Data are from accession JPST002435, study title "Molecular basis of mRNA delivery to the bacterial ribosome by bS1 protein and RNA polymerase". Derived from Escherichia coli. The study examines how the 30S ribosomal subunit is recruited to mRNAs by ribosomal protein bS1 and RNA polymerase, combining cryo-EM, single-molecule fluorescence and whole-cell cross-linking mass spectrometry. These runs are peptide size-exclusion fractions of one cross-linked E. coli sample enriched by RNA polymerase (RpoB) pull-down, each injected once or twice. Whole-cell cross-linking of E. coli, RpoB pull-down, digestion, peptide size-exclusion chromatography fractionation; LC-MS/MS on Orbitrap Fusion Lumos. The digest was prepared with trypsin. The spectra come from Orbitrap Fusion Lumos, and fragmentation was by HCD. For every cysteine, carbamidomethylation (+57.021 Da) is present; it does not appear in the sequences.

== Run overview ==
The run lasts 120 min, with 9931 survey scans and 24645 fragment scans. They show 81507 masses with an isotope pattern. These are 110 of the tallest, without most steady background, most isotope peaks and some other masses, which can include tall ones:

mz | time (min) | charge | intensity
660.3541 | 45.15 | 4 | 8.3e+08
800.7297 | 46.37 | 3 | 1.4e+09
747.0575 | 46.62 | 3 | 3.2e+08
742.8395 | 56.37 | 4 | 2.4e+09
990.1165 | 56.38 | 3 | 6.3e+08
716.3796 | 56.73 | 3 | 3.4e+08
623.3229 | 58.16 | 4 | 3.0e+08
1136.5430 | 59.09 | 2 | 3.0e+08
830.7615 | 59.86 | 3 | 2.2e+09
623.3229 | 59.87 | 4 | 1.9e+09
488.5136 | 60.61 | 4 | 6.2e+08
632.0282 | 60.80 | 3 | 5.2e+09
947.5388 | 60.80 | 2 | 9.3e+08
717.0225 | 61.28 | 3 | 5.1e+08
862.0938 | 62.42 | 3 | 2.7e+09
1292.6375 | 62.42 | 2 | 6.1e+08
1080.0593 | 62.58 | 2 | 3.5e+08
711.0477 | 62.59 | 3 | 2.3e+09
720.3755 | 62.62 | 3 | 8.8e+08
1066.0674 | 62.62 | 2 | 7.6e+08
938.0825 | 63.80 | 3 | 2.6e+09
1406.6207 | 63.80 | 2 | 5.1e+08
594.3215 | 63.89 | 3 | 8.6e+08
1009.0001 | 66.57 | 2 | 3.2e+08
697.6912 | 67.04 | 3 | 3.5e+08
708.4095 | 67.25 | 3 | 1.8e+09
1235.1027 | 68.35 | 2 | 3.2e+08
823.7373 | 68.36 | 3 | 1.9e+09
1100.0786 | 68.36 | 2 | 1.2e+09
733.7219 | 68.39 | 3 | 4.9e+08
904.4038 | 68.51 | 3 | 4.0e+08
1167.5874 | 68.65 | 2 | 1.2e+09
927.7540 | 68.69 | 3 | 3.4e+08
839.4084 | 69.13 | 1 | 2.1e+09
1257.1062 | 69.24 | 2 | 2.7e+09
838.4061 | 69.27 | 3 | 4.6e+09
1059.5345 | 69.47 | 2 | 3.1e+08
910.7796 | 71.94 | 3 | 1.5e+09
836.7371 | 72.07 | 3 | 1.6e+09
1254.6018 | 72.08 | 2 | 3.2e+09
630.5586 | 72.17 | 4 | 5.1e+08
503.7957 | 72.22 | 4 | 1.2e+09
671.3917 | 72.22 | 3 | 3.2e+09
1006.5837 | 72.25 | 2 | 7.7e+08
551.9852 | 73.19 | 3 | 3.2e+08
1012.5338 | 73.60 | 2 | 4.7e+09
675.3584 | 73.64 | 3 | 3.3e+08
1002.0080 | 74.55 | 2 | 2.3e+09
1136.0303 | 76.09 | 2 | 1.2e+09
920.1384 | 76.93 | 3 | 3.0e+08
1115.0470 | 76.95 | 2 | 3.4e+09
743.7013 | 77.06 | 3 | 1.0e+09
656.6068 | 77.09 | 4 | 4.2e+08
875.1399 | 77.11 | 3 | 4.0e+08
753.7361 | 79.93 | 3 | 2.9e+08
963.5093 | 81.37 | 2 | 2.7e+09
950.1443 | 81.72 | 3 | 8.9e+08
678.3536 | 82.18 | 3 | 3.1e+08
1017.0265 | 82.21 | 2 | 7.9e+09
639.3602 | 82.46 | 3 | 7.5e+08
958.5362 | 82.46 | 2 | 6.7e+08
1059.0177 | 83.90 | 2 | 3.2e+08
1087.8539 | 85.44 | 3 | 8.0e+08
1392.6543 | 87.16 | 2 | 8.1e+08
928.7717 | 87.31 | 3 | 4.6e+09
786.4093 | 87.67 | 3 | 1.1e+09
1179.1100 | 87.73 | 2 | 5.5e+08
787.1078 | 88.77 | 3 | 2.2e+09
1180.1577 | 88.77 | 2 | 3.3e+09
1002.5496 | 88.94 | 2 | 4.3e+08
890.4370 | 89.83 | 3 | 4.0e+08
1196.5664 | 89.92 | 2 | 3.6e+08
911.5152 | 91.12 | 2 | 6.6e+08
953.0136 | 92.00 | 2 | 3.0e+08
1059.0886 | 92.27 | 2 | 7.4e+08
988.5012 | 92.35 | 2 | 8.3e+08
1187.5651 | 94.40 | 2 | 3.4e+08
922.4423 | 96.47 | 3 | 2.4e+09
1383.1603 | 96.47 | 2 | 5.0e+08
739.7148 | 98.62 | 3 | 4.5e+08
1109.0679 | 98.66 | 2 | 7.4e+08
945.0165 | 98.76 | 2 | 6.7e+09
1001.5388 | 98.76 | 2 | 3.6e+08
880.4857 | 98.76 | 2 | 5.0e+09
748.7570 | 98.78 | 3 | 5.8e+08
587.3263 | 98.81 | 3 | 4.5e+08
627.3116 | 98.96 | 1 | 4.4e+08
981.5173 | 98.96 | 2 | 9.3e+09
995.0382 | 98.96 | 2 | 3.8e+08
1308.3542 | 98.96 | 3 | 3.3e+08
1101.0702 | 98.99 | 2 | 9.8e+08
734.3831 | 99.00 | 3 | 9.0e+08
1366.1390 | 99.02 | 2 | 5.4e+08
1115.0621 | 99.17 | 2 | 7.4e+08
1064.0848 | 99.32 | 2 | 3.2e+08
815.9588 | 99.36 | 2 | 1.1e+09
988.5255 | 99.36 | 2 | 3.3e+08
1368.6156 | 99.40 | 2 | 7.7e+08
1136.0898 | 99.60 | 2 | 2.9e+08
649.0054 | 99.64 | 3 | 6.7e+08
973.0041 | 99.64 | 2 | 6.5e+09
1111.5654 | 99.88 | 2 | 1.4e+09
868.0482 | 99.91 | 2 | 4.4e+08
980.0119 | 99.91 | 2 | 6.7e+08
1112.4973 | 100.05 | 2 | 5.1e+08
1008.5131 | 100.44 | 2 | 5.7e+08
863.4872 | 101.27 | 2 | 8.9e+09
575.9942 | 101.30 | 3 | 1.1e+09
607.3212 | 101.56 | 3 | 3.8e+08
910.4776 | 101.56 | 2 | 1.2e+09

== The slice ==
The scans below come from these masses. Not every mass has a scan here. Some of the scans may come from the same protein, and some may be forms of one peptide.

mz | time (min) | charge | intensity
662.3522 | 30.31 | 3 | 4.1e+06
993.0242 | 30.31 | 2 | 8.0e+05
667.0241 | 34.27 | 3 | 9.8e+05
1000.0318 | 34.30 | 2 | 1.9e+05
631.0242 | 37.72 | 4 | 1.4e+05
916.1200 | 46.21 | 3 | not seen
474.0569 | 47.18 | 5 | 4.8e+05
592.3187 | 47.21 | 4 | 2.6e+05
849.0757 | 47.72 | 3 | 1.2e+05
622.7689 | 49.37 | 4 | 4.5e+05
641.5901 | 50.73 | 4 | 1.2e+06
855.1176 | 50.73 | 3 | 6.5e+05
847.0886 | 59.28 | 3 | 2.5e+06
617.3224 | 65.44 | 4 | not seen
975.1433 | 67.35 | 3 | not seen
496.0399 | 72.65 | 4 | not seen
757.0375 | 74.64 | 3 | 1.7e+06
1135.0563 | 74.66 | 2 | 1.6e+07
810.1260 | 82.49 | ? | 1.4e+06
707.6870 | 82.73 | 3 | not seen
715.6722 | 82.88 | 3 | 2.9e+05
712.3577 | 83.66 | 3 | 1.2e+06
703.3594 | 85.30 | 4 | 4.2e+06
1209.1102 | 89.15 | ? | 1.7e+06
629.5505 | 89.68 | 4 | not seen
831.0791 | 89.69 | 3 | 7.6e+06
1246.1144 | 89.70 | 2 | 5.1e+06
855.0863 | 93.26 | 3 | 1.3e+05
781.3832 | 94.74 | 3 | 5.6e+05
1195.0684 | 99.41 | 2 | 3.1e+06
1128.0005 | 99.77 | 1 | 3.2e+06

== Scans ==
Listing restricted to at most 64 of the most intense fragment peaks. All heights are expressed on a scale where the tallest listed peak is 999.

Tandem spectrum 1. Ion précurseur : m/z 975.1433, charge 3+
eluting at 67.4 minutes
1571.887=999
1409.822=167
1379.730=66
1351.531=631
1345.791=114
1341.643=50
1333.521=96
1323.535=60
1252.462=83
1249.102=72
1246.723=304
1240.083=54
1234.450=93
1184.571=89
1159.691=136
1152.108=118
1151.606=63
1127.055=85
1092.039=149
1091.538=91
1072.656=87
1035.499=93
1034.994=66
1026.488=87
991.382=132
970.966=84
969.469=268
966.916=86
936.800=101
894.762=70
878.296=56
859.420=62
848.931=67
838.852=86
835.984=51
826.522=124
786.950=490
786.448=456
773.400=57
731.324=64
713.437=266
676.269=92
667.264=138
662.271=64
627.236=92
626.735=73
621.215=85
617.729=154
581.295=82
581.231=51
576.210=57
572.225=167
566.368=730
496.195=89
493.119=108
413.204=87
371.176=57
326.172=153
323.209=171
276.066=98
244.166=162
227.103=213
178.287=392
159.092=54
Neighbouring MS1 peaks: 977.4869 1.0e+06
Candidate: none found
A peptide near this m/z would explain some peaks: DCGCKPCICTVPEVSSVFIFPPKPK [z=3] - 244.166 y2, 276.066 b2, 493.119 b4, 566.368 y5, 621.215 b5, 713.437 y6, 826.522 y7, 878.296 b7, 991.382 b8, 1072.656 y9, 1159.691 y10, 1246.723 y11, 1252.462 b10, 1345.791 y12, 1351.531 b11, 1571.887 y14

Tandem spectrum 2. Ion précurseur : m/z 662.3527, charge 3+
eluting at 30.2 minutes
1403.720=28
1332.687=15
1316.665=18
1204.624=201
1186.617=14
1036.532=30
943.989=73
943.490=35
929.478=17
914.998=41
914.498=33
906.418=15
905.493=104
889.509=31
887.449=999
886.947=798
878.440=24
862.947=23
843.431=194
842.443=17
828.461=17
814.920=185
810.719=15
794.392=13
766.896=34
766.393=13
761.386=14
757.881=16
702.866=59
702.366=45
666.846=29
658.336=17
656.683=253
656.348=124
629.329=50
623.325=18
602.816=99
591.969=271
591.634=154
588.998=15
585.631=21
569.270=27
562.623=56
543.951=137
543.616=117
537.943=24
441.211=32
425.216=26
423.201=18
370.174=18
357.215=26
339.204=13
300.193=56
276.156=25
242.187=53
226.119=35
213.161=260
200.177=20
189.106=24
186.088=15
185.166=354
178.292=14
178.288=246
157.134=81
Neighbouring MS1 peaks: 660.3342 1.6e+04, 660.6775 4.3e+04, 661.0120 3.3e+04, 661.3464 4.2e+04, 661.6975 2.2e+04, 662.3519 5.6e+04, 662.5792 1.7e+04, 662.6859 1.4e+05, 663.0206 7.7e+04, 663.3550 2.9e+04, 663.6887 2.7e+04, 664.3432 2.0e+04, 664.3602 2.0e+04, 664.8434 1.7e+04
Candidate: VLSGPQAQPAGDKAEFIEK
Probability: 0.99
Runners-up: nothing close
From: 6-phosphogluconate dehydrogenase, decarboxylating (gnd, P00350)
Ion assignments: 185.166 a2, 213.161 b2, 226.119 internal-PQ, 276.156 y2, 300.193 b3, 339.204 b4-H2O, 357.215 b4, 370.174 internal-SGPQ, 425.216 internal-PQAQ, 562.623 y16+++, 591.634 y17+++, 591.969 y17+++ isotope, 602.816 y11++, 629.329 y18+++, 656.348 p-H2O+++, 656.683 p-NH3+++, 658.336 y12-NH3++, 666.846 y12++, 702.366 y13++, 702.866 y13++ isotope, 757.881 y14-NH3++, 766.393 y14++, 814.920 y15++, 843.431 y16++, 878.440 y17-NH3++, 886.947 y17++, 887.449 y17++ isotope, 943.490 y18++, 943.989 y18++ isotope, 1036.532 y9, 1186.617 y11-H2O, 1204.624 y11, 1332.687 y12, 1403.720 y13

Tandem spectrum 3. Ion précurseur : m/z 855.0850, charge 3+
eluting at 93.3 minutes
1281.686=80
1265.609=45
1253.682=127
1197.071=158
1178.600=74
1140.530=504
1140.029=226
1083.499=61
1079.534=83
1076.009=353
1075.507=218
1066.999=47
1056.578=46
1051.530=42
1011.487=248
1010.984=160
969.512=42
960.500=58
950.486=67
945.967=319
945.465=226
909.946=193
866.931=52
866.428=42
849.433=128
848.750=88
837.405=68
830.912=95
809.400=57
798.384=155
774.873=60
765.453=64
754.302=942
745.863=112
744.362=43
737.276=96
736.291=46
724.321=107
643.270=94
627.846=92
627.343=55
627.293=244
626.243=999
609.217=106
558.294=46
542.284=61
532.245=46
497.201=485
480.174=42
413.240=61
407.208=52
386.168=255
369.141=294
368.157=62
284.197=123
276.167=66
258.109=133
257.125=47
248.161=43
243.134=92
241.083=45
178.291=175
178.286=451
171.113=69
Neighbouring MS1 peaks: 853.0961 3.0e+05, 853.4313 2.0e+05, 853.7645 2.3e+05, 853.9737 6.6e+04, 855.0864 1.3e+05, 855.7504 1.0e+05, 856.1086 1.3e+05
Candidate: none found

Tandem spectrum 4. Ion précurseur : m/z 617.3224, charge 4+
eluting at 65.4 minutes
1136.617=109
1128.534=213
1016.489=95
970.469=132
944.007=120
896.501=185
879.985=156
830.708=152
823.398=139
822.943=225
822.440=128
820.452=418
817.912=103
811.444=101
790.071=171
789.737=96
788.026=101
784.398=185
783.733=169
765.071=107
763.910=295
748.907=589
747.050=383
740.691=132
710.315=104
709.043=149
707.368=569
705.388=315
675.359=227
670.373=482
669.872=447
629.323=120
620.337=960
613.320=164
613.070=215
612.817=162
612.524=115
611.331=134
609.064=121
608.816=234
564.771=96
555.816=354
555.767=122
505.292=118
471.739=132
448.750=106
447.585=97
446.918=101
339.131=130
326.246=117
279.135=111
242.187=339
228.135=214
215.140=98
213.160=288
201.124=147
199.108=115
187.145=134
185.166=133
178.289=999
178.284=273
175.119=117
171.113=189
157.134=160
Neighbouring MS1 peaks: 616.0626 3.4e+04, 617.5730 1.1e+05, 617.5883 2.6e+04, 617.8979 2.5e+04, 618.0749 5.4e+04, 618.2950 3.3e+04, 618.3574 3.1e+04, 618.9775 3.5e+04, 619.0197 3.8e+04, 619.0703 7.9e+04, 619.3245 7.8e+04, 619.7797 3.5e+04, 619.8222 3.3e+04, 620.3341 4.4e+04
Candidate: VQDTHELFSAVETLSHMRPLR
Probability: 0.99
Runners-up: nothing close
From: Peptidyl-lysine N-acetyltransferase PatZ (patZ, P76594)
Ion assignments: 175.119 y1, 228.135 b2, 446.918 y11+++, 448.750 y7++, 505.292 y8++, 555.767 b10-H2O++, 555.816 y9++, 564.771 b10++, 611.331 y10-H2O++, 612.817 p-H2O++++, 613.070 p-NH3++++, 613.320 p-NH3++++ isotope, 620.337 y10++, 669.872 y11++, 670.373 y11++ isotope, 705.388 y12++, 710.315 b6, 747.050 y19+++, 748.907 y13++, 789.737 y20+++, 790.071 y20+++ isotope, 822.440 y14++, 822.943 y14++ isotope, 823.398 b7, 970.469 b8, 1128.534 b10

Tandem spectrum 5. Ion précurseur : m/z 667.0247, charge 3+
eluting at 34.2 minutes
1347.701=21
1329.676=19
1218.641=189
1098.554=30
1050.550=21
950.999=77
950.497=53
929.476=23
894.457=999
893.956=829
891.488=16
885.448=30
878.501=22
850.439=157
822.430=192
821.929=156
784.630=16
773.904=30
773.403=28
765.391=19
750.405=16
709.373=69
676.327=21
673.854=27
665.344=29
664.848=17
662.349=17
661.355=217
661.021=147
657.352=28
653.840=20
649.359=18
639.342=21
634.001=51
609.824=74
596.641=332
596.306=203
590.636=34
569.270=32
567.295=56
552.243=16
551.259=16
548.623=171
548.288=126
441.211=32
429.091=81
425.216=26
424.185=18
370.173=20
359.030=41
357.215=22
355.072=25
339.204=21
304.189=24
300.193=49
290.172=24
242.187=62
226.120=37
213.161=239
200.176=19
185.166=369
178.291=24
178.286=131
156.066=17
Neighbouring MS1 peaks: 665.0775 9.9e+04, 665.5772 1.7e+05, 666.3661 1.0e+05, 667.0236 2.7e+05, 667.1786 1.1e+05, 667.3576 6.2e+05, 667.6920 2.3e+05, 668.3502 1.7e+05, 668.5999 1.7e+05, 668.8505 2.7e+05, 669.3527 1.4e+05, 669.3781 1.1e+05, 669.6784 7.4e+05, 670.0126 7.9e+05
Compared with scan 2, this peptide measures about 14.02 Da heavier. Recurring here: that scan's b2, b3 and b4. Shifted by that mass, divided by the ion's charge: that scan's y2 to 290.172, y9 to 1050.550, y11 to 1218.641, y11++ to 609.824, y12++ to 673.854.
Candidate: VLSGPQAQPAGDKAEFIE[+14.0157]K
Probability: 0.85
Runners-up: VLSGPQAQPAGDKAE[+14.0157]FIEK 0.05
Localization is not certain.
From: 6-phosphogluconate dehydrogenase, decarboxylating (gnd, P00350)
Ion assignments (best match): 185.166 a2, 213.161 b2, 226.120 internal-PQ, 290.172 y2, 300.193 b3, 339.204 b4-H2O, 357.215 b4, 370.173 internal-SGPQ, 425.216 internal-PQAQ, 567.295 y16+++, 596.306 y17+++, 596.641 y17+++ isotope, 609.824 y11++, 634.001 y18+++, 661.021 p-H2O+++, 661.355 p-NH3+++, 662.349 y5-NH3, 664.848 y12-H2O++, 665.344 y12-NH3++, 673.854 y12++, 709.373 y13++, 750.405 y6, 773.403 y14++, 773.904 y14++ isotope, 821.929 y15++, 822.430 y15++ isotope, 850.439 y16++, 878.501 y7, 885.448 y17-NH3++, 893.956 y17++, 894.457 y17++ isotope, 950.497 y18++, 950.999 y18++ isotope, 1050.550 y9, 1218.641 y11, 1329.676 y12-NH3

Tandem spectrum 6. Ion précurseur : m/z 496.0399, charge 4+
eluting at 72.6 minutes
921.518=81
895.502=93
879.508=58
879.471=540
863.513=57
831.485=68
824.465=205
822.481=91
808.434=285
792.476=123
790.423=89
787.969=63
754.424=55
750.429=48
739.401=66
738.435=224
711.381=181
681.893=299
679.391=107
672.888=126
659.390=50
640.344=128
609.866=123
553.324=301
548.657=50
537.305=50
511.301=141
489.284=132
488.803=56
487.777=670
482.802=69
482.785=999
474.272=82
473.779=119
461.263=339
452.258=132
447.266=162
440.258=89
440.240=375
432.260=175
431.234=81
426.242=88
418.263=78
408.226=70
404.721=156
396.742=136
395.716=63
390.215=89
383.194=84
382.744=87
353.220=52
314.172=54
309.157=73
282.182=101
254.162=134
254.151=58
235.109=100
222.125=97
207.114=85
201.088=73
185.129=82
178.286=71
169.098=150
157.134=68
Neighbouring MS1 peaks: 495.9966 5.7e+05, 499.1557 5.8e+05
Candidate: AVGSYR[+14.0157]SVLELLNIPHAK
Probability: 0.20
Runners-up: AVGSYRSVLE[+14.0157]LLNIPHAK 0.10
Localization is not certain.
From: Gamma-aminobutyric acid permease (gabP, P25527), if the peptide is right
Ion assignments (best match): 396.742 y7++, 452.258 y4, 474.272 b9++, 679.391 y6, 792.476 y7

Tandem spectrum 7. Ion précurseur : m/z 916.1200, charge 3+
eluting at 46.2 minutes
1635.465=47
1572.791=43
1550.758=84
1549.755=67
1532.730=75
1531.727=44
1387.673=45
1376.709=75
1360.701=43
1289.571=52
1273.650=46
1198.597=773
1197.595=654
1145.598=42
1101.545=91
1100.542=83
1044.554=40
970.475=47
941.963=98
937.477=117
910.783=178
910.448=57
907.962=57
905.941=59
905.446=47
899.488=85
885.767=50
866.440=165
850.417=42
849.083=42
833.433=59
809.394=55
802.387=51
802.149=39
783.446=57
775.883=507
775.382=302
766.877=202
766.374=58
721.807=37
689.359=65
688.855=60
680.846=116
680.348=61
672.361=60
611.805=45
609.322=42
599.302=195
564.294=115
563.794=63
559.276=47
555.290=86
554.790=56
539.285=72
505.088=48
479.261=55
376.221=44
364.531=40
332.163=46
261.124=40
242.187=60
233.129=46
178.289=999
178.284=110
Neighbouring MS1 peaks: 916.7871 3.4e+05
Candidate: NHGHIINIGSTAGSW[+3.9949]PYAGGNVYGATK
Probability: 0.40
Runners-up: nothing close
From: NADP-dependent 3-hydroxy acid dehydrogenase YdfG (ydfG, Q8X505), if the peptide is right
Ion assignments: 233.129 internal-PY-CO, 261.124 internal-PY, 332.163 internal-PYA, 376.221 y4, 539.285 y5, 559.276 b5, 563.794 b11-H2O++, 599.302 y12++, 672.361 b6, 680.348 b14++, 775.382 b15++, 775.883 b15++ isotope, 866.440 y9, 899.488 b8, 905.446 b17++, 905.941 b17++ isotope, 910.448 p-NH3+++, 910.783 p-NH3+++ isotope, 937.477 y10, 1100.542 y11, 1101.545 y11 isotope, 1197.595 y12, 1198.597 b12-NH3, 1387.673 y13, 1531.727 y15, 1532.730 b15-NH3, 1549.755 b15, 1550.758 b15 isotope

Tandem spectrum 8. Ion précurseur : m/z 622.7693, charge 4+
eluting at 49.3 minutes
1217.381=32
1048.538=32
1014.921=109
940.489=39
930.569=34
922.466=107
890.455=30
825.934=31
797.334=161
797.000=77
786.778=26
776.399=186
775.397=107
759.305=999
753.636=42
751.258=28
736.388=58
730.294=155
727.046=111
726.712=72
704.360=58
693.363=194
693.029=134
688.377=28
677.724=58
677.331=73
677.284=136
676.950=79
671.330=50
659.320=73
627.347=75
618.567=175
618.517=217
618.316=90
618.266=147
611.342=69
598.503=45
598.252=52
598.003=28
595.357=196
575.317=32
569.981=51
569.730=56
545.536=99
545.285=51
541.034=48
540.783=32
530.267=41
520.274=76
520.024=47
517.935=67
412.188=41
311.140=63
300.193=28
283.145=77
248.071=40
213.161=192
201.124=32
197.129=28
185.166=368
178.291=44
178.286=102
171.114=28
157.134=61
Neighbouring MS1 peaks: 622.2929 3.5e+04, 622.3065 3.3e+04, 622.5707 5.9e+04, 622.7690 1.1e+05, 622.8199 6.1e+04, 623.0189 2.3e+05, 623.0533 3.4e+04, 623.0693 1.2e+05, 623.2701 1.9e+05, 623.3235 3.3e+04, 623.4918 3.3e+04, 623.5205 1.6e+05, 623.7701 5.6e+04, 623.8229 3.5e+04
Candidate: VLSCGN[-17.0265]GGSHCDAMHFAEELTGR
Probability: 0.35
Runners-up: nothing close
From: Phosphoheptose isomerase (gmhA, P63225), if the peptide is right
Ion assignments: 185.166 a2, 201.124 internal-LS, 213.161 b2, 248.071 internal-SC, 300.193 b3, 530.267 y9++, 569.730 y21++++, 569.981 y21++++ isotope, 575.317 y5, 598.003 y22++++, 598.252 y22++++ isotope, 598.503 y22++++ 2nd isotope, 618.266 p-H2O++++, 618.517 p-NH3++++, 676.950 y19+++, 677.284 y19+++ isotope, 704.360 y6, 730.294 y20+++, 759.305 y21+++, 775.397 y7, 797.000 y22+++, 797.334 b9-H2O, 922.466 y8, 1014.921 y19++

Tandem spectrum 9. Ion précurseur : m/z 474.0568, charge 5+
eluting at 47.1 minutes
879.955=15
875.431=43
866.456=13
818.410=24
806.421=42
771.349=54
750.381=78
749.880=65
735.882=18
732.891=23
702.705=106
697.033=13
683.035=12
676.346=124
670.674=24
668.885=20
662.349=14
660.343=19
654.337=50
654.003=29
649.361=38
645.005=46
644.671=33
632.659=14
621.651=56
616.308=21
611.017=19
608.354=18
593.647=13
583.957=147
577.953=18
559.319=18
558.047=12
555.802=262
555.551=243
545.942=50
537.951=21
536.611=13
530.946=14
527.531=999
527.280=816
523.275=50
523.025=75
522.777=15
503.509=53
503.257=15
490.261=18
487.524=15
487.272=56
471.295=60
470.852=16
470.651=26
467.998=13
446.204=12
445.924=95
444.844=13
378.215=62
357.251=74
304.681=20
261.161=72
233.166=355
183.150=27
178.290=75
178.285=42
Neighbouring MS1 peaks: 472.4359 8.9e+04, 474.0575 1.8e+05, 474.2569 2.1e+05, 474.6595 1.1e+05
Candidate: FICDRPLEVRPVEFHNPLK
Probability: 0.99
Runners-up: nothing close
From: Acyl-CoA thioesterase 2 (tesB, P0AGG3)
Ion assignments: 233.166 a2, 261.161 b2, 304.681 y5++, 357.251 y3, 378.215 y6++, 445.924 y11+++, 470.651 p-NH3^5, 470.852 p-NH3^5 isotope, 471.295 y4, 537.951 b13+++, 608.354 y5, 611.017 y15+++, 632.659 b15+++, 649.361 y16+++, 670.674 b16+++, 702.705 y17+++, 806.421 b13++, 866.456 y7-H2O, 879.955 b14++

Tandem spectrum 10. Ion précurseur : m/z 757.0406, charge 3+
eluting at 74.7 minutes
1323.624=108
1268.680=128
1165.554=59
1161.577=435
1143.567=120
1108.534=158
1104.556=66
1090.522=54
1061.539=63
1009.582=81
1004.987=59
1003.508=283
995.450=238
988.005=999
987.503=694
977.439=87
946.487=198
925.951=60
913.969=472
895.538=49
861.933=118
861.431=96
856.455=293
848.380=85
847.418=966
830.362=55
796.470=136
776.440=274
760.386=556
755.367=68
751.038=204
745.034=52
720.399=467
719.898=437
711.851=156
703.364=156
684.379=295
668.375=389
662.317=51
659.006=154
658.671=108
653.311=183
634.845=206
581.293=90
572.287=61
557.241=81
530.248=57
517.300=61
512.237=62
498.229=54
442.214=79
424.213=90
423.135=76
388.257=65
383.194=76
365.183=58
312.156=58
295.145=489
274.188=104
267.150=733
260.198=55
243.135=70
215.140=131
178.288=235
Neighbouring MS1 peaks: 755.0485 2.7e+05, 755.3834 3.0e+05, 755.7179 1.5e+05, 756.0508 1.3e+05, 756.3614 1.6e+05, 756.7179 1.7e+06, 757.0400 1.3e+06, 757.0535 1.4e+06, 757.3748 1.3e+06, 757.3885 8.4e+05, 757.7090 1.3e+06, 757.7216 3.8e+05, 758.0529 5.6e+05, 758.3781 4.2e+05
Candidate: ELSAEGFNFIGTGVSGGEEGALK
Probability: 0.99
Runners-up: nothing close
From: 6-phosphogluconate dehydrogenase, decarboxylating (gnd, P00350)
Ion assignments: 215.140 a2, 243.135 b2, 260.198 y2, 312.156 b3-H2O, 383.194 b4-H2O, 388.257 y4, 424.213 y9++, 512.237 b5-H2O, 517.300 y5, 530.248 b5, 572.287 y13-H2O++, 581.293 y13++, 703.364 y7, 751.038 p-H2O+++, 760.386 y8, 830.362 b8-H2O, 847.418 y9, 848.380 b8, 861.431 y18-H2O++, 861.933 y18-H2O++ isotope, 925.951 y19-H2O++, 946.487 y10, 977.439 b9-H2O, 995.450 b9, 1003.508 y11, 1004.987 y21-H2O++, 1061.539 y22-H2O++, 1090.522 b10-H2O, 1104.556 y12, 1108.534 b10, 1143.567 y13-H2O, 1161.577 y13, 1165.554 b11, 1323.624 b13

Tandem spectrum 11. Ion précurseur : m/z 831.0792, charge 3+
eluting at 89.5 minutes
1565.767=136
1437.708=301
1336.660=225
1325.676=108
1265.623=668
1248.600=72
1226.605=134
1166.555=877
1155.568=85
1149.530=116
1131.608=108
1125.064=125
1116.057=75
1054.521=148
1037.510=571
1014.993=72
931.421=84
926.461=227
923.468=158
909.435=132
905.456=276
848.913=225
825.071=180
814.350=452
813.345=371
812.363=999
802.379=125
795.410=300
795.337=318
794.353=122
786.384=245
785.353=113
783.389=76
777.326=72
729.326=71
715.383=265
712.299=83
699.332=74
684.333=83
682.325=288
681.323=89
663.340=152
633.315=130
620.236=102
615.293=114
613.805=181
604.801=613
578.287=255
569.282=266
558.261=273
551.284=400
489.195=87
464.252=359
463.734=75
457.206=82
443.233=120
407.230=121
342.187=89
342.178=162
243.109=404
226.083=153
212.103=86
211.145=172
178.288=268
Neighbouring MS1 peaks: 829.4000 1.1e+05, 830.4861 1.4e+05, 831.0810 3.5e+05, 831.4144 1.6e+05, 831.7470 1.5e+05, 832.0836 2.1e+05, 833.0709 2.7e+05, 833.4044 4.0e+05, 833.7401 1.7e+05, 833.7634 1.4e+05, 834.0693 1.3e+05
Candidate: NQVDINEIQTAVENQLMSGPYK
Probability: 0.99
Runners-up: nothing close
From: Anaerobic ribonucleoside-triphosphate reductase (nrdD, P28903)
Ion assignments: 226.083 b2-NH3, 243.109 b2, 342.178 b3, 407.230 y3, 457.206 b4, 464.252 y4, 551.284 y5, 633.315 y11++, 682.325 y6, 684.333 b6, 783.389 y14++, 795.410 y7, 825.071 p-H2O+++, 905.456 y8-H2O, 909.435 b8-NH3, 923.468 y8, 926.461 b8, 1037.510 y9, 1054.521 b9, 1116.057 y20-H2O++, 1125.064 y20++, 1149.530 y10-NH3, 1155.568 b10, 1166.555 y10, 1226.605 b11, 1248.600 y11-NH3, 1265.623 y11, 1325.676 b12, 1336.660 y12, 1437.708 y13, 1565.767 y14

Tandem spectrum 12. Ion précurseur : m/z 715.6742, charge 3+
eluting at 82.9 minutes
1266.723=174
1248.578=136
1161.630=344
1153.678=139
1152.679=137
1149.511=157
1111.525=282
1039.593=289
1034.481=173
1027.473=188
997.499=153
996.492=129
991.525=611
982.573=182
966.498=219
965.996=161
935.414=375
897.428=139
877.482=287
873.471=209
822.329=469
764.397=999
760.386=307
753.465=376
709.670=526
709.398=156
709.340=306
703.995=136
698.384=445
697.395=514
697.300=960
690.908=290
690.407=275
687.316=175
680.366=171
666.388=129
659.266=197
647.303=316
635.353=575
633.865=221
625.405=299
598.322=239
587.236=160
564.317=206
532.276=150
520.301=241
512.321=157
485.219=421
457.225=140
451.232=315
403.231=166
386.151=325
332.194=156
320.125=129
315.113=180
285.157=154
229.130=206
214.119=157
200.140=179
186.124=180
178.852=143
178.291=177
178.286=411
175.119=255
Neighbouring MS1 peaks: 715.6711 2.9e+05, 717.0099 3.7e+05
Candidate: no confident match

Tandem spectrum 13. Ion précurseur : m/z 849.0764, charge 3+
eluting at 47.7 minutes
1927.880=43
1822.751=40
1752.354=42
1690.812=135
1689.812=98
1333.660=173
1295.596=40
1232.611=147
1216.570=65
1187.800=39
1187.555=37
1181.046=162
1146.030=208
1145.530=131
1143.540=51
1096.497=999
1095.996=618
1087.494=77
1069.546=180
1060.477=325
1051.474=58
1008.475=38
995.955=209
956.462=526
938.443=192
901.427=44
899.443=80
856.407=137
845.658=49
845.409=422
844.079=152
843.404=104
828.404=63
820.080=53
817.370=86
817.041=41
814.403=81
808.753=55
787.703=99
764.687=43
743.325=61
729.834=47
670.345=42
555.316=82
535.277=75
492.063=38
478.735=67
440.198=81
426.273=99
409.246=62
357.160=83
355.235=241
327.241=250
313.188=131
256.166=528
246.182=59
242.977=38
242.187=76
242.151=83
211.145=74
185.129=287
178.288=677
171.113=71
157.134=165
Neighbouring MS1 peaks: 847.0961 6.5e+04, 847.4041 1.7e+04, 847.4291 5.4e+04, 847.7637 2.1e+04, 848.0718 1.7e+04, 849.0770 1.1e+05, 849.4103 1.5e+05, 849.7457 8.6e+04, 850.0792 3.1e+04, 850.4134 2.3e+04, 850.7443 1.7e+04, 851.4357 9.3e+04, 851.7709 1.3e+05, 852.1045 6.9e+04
Candidate: IAAVAEDGEPCVTYIGAD[-18.0106]GAGHYVK
Probability: 0.80
Runners-up: nothing close
From: 6-phosphogluconate dehydrogenase, decarboxylating (gnd, P00350), if the peptide is right
Ion assignments: 157.134 a2, 171.113 internal-AV, 185.129 b2, 242.151 internal-AAV, 246.182 y2, 256.166 b3, 313.188 internal-AAVA, 327.241 a4, 355.235 b4, 357.160 internal-PCV, 409.246 y3, 426.273 b5, 478.735 y10++, 535.277 y11++, 555.316 b6, 670.345 b7, 787.703 y23+++, 828.404 y8, 843.404 p-NH3+++, 845.409 y16++, 856.407 b9, 899.443 y9, 938.443 y18++, 956.462 y10, 995.955 y19++, 1051.474 y20-H2O++, 1060.477 y20++, 1069.546 y11, 1095.996 y21++, 1096.497 y21++ isotope, 1145.530 y22++, 1146.030 y22++ isotope, 1181.046 y23++, 1216.570 y24++, 1232.611 y12, 1295.596 b13-H2O, 1333.660 y13, 1689.812 y16, 1690.812 y16 isotope

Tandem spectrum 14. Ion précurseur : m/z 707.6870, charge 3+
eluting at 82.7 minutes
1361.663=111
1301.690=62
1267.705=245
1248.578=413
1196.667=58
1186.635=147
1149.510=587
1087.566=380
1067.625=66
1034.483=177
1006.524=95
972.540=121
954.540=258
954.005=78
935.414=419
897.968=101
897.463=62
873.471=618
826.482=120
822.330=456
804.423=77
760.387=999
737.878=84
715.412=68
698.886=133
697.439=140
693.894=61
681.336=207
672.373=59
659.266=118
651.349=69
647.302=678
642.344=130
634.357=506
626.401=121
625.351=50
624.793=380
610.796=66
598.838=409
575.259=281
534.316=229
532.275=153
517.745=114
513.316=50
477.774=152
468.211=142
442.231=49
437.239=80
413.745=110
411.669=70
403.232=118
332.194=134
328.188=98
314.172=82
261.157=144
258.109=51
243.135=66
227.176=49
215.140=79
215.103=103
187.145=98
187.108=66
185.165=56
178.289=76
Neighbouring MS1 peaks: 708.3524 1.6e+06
Candidate: KDEDGNYLVDVILDEAANK
Probability: 0.99
Runners-up: nothing close
From: 6-phosphogluconate dehydrogenase, decarboxylating (gnd, P00350)
Ion assignments: 187.108 internal-VD-CO, 215.103 internal-VD, 227.176 internal-IL, 261.157 y2, 314.172 internal-VDV, 328.188 internal-LVD, 332.194 y3, 403.232 y4, 411.669 b7++, 437.239 y8++, 468.211 b8++, 517.745 b9++, 532.275 y5, 575.259 b10++, 624.793 b11++, 647.302 y6, 659.266 b6, 681.336 b12++, 737.878 b13++, 760.387 y7, 822.330 b7, 873.471 y8, 935.414 b8, 972.540 y9, 1034.483 b9, 1087.566 y10, 1149.510 b10, 1186.635 y11, 1248.578 b11, 1361.663 b12

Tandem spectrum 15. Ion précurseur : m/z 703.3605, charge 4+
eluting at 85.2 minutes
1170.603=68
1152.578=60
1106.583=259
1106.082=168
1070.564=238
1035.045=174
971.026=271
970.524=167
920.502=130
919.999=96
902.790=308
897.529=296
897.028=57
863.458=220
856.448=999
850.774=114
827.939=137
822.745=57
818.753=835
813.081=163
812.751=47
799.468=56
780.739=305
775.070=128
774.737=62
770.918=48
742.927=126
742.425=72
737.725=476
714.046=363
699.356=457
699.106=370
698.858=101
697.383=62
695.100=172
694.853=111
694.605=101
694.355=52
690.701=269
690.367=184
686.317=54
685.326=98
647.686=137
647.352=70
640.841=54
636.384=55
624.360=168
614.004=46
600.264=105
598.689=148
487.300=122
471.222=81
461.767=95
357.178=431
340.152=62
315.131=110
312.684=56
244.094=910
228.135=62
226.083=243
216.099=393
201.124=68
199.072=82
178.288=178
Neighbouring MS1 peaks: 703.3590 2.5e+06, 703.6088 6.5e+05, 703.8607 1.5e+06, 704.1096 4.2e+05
Candidate: NELNEAAETLANFLKDDANIHAIQR
Probability: 0.99
Runners-up: nothing close
From: Phosphoheptose isomerase (gmhA, P63225)
Ion assignments: 216.099 a2, 226.083 b2-H2O, 228.135 internal-LN, 244.094 b2, 312.684 y5++, 315.131 internal-NEA, 340.152 b3-NH3, 357.178 b3, 461.767 y8++, 471.222 b4, 487.300 y4, 600.264 b5, 624.360 y5, 640.841 y11++, 647.352 y17+++, 647.686 y17+++ isotope, 690.367 y18+++, 690.701 y18+++ isotope, 697.383 y12++, 698.858 p-H2O++++, 699.106 p-NH3++++, 699.356 p-NH3++++ isotope, 714.046 y19+++, 737.725 y20+++, 770.918 y13++, 780.739 y21+++, 818.753 y22+++, 827.939 y14++, 856.448 y23+++, 863.458 y15++, 919.999 y16++, 920.502 y16++ isotope, 970.524 y17++, 971.026 y17++ isotope, 1035.045 y18++, 1070.564 y19++, 1106.082 y20++, 1106.583 y20++ isotope, 1152.578 y10, 1170.603 y21++

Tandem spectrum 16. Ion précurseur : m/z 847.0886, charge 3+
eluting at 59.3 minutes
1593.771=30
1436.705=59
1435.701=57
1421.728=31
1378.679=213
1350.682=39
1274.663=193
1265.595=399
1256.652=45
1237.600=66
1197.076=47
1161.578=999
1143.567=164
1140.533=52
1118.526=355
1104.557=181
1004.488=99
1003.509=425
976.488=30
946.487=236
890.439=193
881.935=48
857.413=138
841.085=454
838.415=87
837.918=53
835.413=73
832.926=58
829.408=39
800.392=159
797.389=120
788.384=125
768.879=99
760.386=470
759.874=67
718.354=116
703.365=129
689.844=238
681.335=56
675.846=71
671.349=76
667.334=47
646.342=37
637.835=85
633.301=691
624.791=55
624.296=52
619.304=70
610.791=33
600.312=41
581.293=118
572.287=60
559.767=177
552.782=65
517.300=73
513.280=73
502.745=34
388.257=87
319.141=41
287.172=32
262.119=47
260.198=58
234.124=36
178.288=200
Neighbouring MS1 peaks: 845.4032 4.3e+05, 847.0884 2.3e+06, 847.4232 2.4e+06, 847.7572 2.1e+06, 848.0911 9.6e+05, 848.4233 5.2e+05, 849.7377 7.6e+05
Compared with scan 10, the neutral mass is about 270.14 Da heavier. Recurring here: that scan's y5, y7, y8, y10, y11, y12, y13 and y13++. Shifted by that mass: that scan's b2 to 513.280 (b4 here), b5 to 800.392 (b7 here), b8 to 1118.526 (b10 here), b9 to 1265.595 (b11 here), b10 to 1378.679 (b12 here).
Candidate: NRELSAEGFNFIGTGVSGGEEGALK
Probability: 0.99
Runners-up: nothing close
From: 6-phosphogluconate dehydrogenase, decarboxylating (gnd, P00350)
Ion assignments: 234.124 internal-FN-CO, 260.198 y2, 262.119 internal-FN, 319.141 internal-GFN, 388.257 y4, 502.745 b9++, 513.280 b4, 517.300 y5, 552.782 y12++, 559.767 b10++, 572.287 y13-H2O++, 581.293 y13++, 600.312 b5, 624.296 b11-H2O++, 624.791 b11-NH3++, 633.301 b11++, 637.835 y14++, 646.342 y6, 671.349 b6, 681.335 b12-NH3++, 689.844 b12++, 703.365 y7, 718.354 b13++, 759.874 b14-H2O++, 760.386 y8, 768.879 b14++, 788.384 b15-H2O++, 797.389 b15++, 800.392 b7, 829.408 y9-H2O, 832.926 y17-H2O++, 837.918 b16-H2O++, 838.415 b16-NH3++, 841.085 p-H2O+++, 857.413 b8, 890.439 b17++, 946.487 y10, 976.488 a9, 1003.509 y11, 1004.488 b9, 1104.557 y12, 1118.526 b10, 1140.533 b23++, 1143.567 y13-H2O, 1161.578 y13, 1197.076 b24++, 1237.600 a11, 1256.652 y14-H2O, 1265.595 b11, 1274.663 y14, 1350.682 a12, 1378.679 b12, 1421.728 y15, 1435.701 b13, 1436.705 b13 isotope, 1593.771 b15

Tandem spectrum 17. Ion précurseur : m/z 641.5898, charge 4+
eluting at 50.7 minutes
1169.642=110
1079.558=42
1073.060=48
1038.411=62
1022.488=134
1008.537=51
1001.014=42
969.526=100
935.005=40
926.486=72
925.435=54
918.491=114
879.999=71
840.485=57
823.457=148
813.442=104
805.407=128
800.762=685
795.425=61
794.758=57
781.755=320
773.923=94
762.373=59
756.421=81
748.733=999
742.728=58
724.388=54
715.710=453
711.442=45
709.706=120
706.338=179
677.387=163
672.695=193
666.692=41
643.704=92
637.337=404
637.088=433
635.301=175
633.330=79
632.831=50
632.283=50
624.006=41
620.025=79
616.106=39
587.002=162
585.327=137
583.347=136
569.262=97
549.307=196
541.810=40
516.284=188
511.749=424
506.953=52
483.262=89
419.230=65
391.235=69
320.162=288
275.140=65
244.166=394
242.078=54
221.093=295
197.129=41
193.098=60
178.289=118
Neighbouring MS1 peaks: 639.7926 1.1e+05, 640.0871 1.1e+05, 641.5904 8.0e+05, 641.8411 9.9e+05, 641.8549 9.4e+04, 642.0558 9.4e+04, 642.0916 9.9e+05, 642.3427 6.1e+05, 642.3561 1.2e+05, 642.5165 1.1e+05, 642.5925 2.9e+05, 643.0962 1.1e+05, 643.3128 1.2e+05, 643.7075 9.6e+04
Candidate: YGVVEFDKNGTAISLEEKPLEPK
Probability: 0.99
Runners-up: nothing close
From: Glucose-1-phosphate thymidylyltransferase 1 (rfbA, P37744)
Ion assignments: 193.098 a2, 221.093 b2, 244.166 y2, 320.162 b3, 391.235 a4, 419.230 b4, 541.810 y9++, 583.347 y5, 585.327 y10++, 637.088 p-H2O++++, 637.337 p-NH3++++, 672.695 y18+++, 677.387 y12++, 711.442 y6, 715.710 y19+++, 748.733 y20+++, 756.421 y14++, 781.755 y21+++, 800.762 y22+++, 813.442 y15++, 823.457 y7-NH3, 840.485 y7, 926.486 y17-NH3++, 935.005 y17++, 969.526 y8, 1008.537 y18++, 1073.060 y19++, 1169.642 y10

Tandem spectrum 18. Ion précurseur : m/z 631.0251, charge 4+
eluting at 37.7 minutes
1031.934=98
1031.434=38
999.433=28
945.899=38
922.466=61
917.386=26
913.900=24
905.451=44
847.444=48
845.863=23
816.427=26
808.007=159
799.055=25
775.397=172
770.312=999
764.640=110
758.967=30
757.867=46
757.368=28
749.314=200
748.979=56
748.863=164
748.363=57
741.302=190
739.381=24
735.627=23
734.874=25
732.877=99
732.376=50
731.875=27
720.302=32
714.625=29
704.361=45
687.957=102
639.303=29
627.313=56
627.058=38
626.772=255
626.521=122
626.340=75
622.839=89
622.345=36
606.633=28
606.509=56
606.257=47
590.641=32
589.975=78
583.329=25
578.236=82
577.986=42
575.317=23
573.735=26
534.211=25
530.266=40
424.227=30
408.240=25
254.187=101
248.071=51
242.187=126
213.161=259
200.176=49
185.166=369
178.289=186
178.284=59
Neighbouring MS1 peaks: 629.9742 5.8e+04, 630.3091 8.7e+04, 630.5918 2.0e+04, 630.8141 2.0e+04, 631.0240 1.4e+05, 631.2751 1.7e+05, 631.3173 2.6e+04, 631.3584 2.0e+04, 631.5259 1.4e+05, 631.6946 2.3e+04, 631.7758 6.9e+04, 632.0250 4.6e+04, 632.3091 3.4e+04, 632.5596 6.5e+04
Candidate: VLSCGNGGSHCDAM[+15.9949]HFAEELTGR
Probability: 0.99
Runners-up: nothing close
From: Phosphoheptose isomerase (gmhA, P63225)
Ion assignments: 185.166 a2, 213.161 b2, 248.071 internal-SC, 530.266 y9++, 575.317 y5, 577.986 y21++++, 578.236 y21++++ isotope, 606.257 y22++++, 606.509 y22++++ isotope, 626.521 p-H2O++++, 626.772 p-NH3++++, 639.303 y11++, 687.957 y19+++, 704.361 y6, 741.302 y20+++, 770.312 y21+++, 775.397 y7, 808.007 y22+++, 913.900 y17-CH4SO++, 917.386 y16++, 922.466 y8, 945.899 y17++, 999.433 y19-CH4SO++, 1031.434 y19++

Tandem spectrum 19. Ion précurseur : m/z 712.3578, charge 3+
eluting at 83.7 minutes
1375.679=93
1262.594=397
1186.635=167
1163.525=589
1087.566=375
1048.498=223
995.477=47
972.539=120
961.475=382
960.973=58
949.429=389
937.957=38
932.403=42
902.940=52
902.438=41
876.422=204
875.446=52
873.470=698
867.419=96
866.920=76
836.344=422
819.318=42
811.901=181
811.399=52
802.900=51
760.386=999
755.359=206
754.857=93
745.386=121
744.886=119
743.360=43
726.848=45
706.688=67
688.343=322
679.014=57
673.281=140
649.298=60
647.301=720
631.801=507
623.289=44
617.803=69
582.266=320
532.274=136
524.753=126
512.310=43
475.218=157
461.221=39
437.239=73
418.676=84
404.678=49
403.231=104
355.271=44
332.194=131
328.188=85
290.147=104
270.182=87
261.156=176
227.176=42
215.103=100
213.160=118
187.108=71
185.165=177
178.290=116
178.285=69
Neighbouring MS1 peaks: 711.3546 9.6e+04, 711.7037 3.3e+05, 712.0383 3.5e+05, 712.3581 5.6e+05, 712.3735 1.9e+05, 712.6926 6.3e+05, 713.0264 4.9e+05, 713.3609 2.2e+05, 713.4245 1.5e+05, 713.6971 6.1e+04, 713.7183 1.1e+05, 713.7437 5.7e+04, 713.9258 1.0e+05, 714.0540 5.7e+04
Candidate: KDE[+14.0157]DGNYLVDVILDEAANK
Probability: 0.45
Runners-up: KD[+14.0157]EDGNYLVDVILDEAANK 0.20; KDED[+14.0157]GNYLVDVILDEAANK 0.20; K[+14.0157]DEDGNYLVDVILDEAANK 0.05
Localization is not certain.
From: 6-phosphogluconate dehydrogenase, decarboxylating (gnd, P00350)
Ion assignments (best match): 185.165 internal-LV-CO, 187.108 internal-VD-CO, 213.160 internal-LV, 215.103 internal-VD, 227.176 internal-IL, 261.156 y2, 328.188 internal-LVD, 332.194 y3, 403.231 y4, 418.676 b7++, 437.239 y8++, 475.218 b8++, 524.753 b9++, 532.274 y5, 582.266 b10++, 623.289 b11-NH3++, 631.801 b11++, 647.301 y6, 673.281 b6, 688.343 b12++, 706.688 p-NH3+++, 743.360 y7-NH3, 744.886 b13++, 745.386 b13++ isotope, 760.386 y7, 819.318 b7-NH3, 836.344 b7, 866.920 b15++, 867.419 b15++ isotope, 873.470 y8, 902.438 b16++, 902.940 b16++ isotope, 932.403 b8-NH3, 937.957 b17++, 949.429 b8, 972.539 y9, 995.477 y18-NH3++, 1048.498 b9, 1087.566 y10, 1163.525 b10, 1186.635 y11, 1262.594 b11, 1375.679 b12

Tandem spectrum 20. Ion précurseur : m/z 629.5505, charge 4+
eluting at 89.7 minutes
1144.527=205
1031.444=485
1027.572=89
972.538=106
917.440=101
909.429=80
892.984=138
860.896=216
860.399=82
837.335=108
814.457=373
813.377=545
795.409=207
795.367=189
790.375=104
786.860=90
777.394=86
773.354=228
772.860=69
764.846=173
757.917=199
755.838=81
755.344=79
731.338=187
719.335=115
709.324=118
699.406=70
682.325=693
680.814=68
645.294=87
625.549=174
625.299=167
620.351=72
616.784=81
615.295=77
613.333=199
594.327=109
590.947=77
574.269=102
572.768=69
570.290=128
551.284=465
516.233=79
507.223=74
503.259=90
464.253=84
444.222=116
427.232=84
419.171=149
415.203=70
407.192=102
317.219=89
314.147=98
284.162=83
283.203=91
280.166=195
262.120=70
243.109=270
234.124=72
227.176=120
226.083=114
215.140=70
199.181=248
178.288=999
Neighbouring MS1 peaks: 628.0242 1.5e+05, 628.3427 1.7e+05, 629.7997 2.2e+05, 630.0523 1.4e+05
Against scan 11, this peptide measures about 23.96 Da heavier. The peaks in common include that scan's b2, y4, y5, y6 and y7. Moved by the same mass, divided by the ion's charge: scan 11's y11++ to 645.294, y14++ to 795.367.
Candidate: NQVDINEIQTAVENQLMSGPYK plus an aluminium ion in place of three protons (+23.958 Da), site not determined
Probability: 0.90
Runners-up: nothing close
From: Anaerobic ribonucleoside-triphosphate reductase (nrdD, P28903)
Ion assignments: 226.083 b2-NH3, 243.109 b2, 464.253 y4, 551.284 y5, 570.290 b5, 625.299 p-NH3++++, 625.549 p-NH3++++ isotope, 645.294 y11++, 680.814 y12++, 682.325 y6, 731.338 y13++, 777.394 y7-H2O, 786.860 y14-NH3++, 795.367 y14++, 795.409 y7, 813.377 b7, 909.429 b8-NH3

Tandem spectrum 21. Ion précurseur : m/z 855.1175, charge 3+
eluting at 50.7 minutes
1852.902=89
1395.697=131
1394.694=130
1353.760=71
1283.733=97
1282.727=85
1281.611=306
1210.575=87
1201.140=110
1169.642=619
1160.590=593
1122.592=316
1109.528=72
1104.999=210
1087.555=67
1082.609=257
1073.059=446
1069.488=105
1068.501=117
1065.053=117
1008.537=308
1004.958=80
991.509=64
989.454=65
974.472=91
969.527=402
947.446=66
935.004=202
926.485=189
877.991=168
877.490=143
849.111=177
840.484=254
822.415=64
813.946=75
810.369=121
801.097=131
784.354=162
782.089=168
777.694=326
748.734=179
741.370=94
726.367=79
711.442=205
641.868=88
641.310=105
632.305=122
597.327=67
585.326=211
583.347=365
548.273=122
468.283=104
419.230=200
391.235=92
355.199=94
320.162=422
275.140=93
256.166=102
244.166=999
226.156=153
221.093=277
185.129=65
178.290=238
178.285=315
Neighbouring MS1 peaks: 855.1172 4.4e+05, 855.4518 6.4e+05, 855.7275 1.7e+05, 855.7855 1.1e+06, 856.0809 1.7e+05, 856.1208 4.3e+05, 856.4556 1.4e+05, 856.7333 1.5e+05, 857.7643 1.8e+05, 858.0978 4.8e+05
The same neutral mass as scan 17, at another charge and at about the same time. The peaks in common include scan 17's y7, y8, y10, y10++, y17++, y18++, y19++ and y20+++.
Candidate: YGVVEFDKNGTAISLEEKPLEPK
Probability: 0.99
Runners-up: nothing close
From: Glucose-1-phosphate thymidylyltransferase 1 (rfbA, P37744)
Ion assignments: 185.129 internal-AI, 221.093 b2, 226.156 y2-H2O, 244.166 y2, 256.166 internal-GVV, 320.162 b3, 355.199 y3-H2O, 391.235 a4, 419.230 b4, 468.283 y4-H2O, 548.273 b5, 583.347 y5, 585.326 y10++, 632.305 b12-H2O++, 641.310 b12++, 641.868 y11++, 711.442 y6, 741.370 b14++, 748.734 y20+++, 810.369 b7, 840.484 y7, 849.111 p-H2O+++, 877.490 y16++, 877.991 y16++ isotope, 926.485 y17-NH3++, 935.004 y17++, 969.527 y8, 1008.537 y18++, 1073.059 y19++, 1082.609 y9, 1087.555 b20-NH3++, 1109.528 b10, 1122.592 y20++, 1160.590 b21++, 1169.642 y10, 1210.575 b11, 1281.611 b12, 1282.727 y11, 1283.733 y11 isotope, 1353.760 y12, 1394.694 b13, 1395.697 b13 isotope, 1852.902 b17

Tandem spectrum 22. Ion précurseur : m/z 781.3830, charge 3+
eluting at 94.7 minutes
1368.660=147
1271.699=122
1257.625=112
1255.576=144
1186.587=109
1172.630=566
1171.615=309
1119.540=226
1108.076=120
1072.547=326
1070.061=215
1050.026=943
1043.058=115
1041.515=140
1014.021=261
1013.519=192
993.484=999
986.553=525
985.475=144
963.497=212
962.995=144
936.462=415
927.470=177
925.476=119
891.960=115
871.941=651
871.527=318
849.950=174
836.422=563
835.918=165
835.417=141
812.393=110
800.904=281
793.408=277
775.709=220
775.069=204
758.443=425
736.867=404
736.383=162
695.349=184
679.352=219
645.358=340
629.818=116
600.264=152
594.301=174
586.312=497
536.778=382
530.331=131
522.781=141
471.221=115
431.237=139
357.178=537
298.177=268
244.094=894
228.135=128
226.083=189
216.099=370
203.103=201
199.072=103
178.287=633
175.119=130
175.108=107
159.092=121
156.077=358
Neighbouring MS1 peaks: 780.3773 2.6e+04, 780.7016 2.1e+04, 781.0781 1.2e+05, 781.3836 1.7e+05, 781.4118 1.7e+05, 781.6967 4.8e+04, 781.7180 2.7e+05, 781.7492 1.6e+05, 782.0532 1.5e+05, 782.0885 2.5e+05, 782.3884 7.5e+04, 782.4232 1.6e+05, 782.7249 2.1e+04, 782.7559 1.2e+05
Compared with scan 15, this peptide measures about 468.29 Da lighter. Recurring here: that scan's b2, b3, b4 and b5. Shifted by that mass, divided by the ion's charge: scan 15's y5 to 156.077 (y1 here), y13++ to 536.778 (y9++ here), y17++ to 736.383 (y13++ here), y18++ to 800.904 (y14++ here), y19++ to 836.422 (y15++ here).
Candidate: NELNEAAETLANFLKDDANIH
Probability: 0.99
Runners-up: nothing close
From: Phosphoheptose isomerase (gmhA, P63225)
Ion assignments: 156.077 y1, 216.099 a2, 226.083 b2-H2O, 228.135 internal-LN, 244.094 b2, 357.178 b3, 471.221 b4, 536.778 y9++, 600.264 b5, 736.383 y13++, 775.709 p-NH3+++, 800.904 y14++, 812.393 y7, 836.422 y15++, 871.941 y16++, 925.476 y8, 936.462 y17++, 993.484 y18++, 1041.515 y19-NH3++, 1050.026 y19++, 1072.547 y9, 1186.587 y10, 1257.625 y11

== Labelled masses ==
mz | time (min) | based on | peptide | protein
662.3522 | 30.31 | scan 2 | VLSGPQAQPAGDKAEFIEK | gnd
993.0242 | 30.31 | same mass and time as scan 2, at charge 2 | VLSGPQAQPAGDKAEFIEK | gnd
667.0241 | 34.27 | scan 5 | VLSGPQAQPAGDKAEFIE[+14.0157]K (site uncertain) | gnd
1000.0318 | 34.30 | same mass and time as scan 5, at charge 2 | VLSGPQAQPAGDKAEFIE[+14.0157]K (site uncertain) | gnd
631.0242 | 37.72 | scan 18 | VLSCGNGGSHCDAM[+15.9949]HFAEELTGR | gmhA
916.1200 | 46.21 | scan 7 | NHGHIINIGSTAGSW[+3.9949]PYAGGNVYGATK (only a guess) | ydfG, if the peptide is right
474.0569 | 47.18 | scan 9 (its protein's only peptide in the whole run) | FICDRPLEVRPVEFHNPLK | tesB (rests on one peptide)
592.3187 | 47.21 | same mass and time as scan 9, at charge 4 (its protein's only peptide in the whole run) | FICDRPLEVRPVEFHNPLK | tesB (rests on one peptide)
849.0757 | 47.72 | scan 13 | IAAVAEDGEPCVTYIGAD[-18.0106]GAGHYVK (uncertain) | gnd, if the peptide is right
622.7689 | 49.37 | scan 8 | VLSCGN[-17.0265]GGSHCDAMHFAEELTGR (only a guess) | gmhA, if the peptide is right
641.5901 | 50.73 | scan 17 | YGVVEFDKNGTAISLEEKPLEPK | rfbA
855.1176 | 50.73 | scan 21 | YGVVEFDKNGTAISLEEKPLEPK | rfbA
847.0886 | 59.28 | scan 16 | NRELSAEGFNFIGTGVSGGEEGALK | gnd
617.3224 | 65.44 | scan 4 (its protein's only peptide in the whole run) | VQDTHELFSAVETLSHMRPLR | patZ (rests on one peptide)
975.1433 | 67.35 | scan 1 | unassigned | -
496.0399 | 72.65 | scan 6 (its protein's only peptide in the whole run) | AVGSYR[+14.0157]SVLELLNIPHAK (only a guess) | gabP, if the peptide is right (rests on one peptide)
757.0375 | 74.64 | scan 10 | ELSAEGFNFIGTGVSGGEEGALK | gnd
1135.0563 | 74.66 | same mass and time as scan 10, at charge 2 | ELSAEGFNFIGTGVSGGEEGALK | gnd
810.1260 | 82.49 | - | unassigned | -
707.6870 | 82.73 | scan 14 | KDEDGNYLVDVILDEAANK | gnd
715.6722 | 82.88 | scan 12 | unassigned | -
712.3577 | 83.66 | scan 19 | KDE[+14.0157]DGNYLVDVILDEAANK (site uncertain) | gnd
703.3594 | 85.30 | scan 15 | NELNEAAETLANFLKDDANIHAIQR | gmhA
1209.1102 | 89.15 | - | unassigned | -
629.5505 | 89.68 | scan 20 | NQVDINEIQTAVENQLMSGPYK, carrying an aluminium ion in place of three protons (+23.958 Da) at an undetermined site | nrdD
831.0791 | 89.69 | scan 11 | NQVDINEIQTAVENQLMSGPYK | nrdD
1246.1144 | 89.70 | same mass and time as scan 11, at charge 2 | NQVDINEIQTAVENQLMSGPYK | nrdD
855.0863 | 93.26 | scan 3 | unassigned | -
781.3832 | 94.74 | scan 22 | NELNEAAETLANFLKDDANIH | gmhA
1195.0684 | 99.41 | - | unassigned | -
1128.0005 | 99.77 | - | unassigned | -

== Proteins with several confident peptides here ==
- Scans 2, 5, 10, 14, 16 and 19: 4 peptides of 6-phosphogluconate dehydrogenase, decarboxylating (gnd, P00350). These scans cover residues 112-136, 242-260 and 302-320 of its 468 residues. Scan 13 may belong here too.
- Scans 15, 18 and 22: 3 peptides of Phosphoheptose isomerase (gmhA, P63225). These scans cover residues 8-32 and 47-69 of its 192 residues. Scan 8 may belong here too.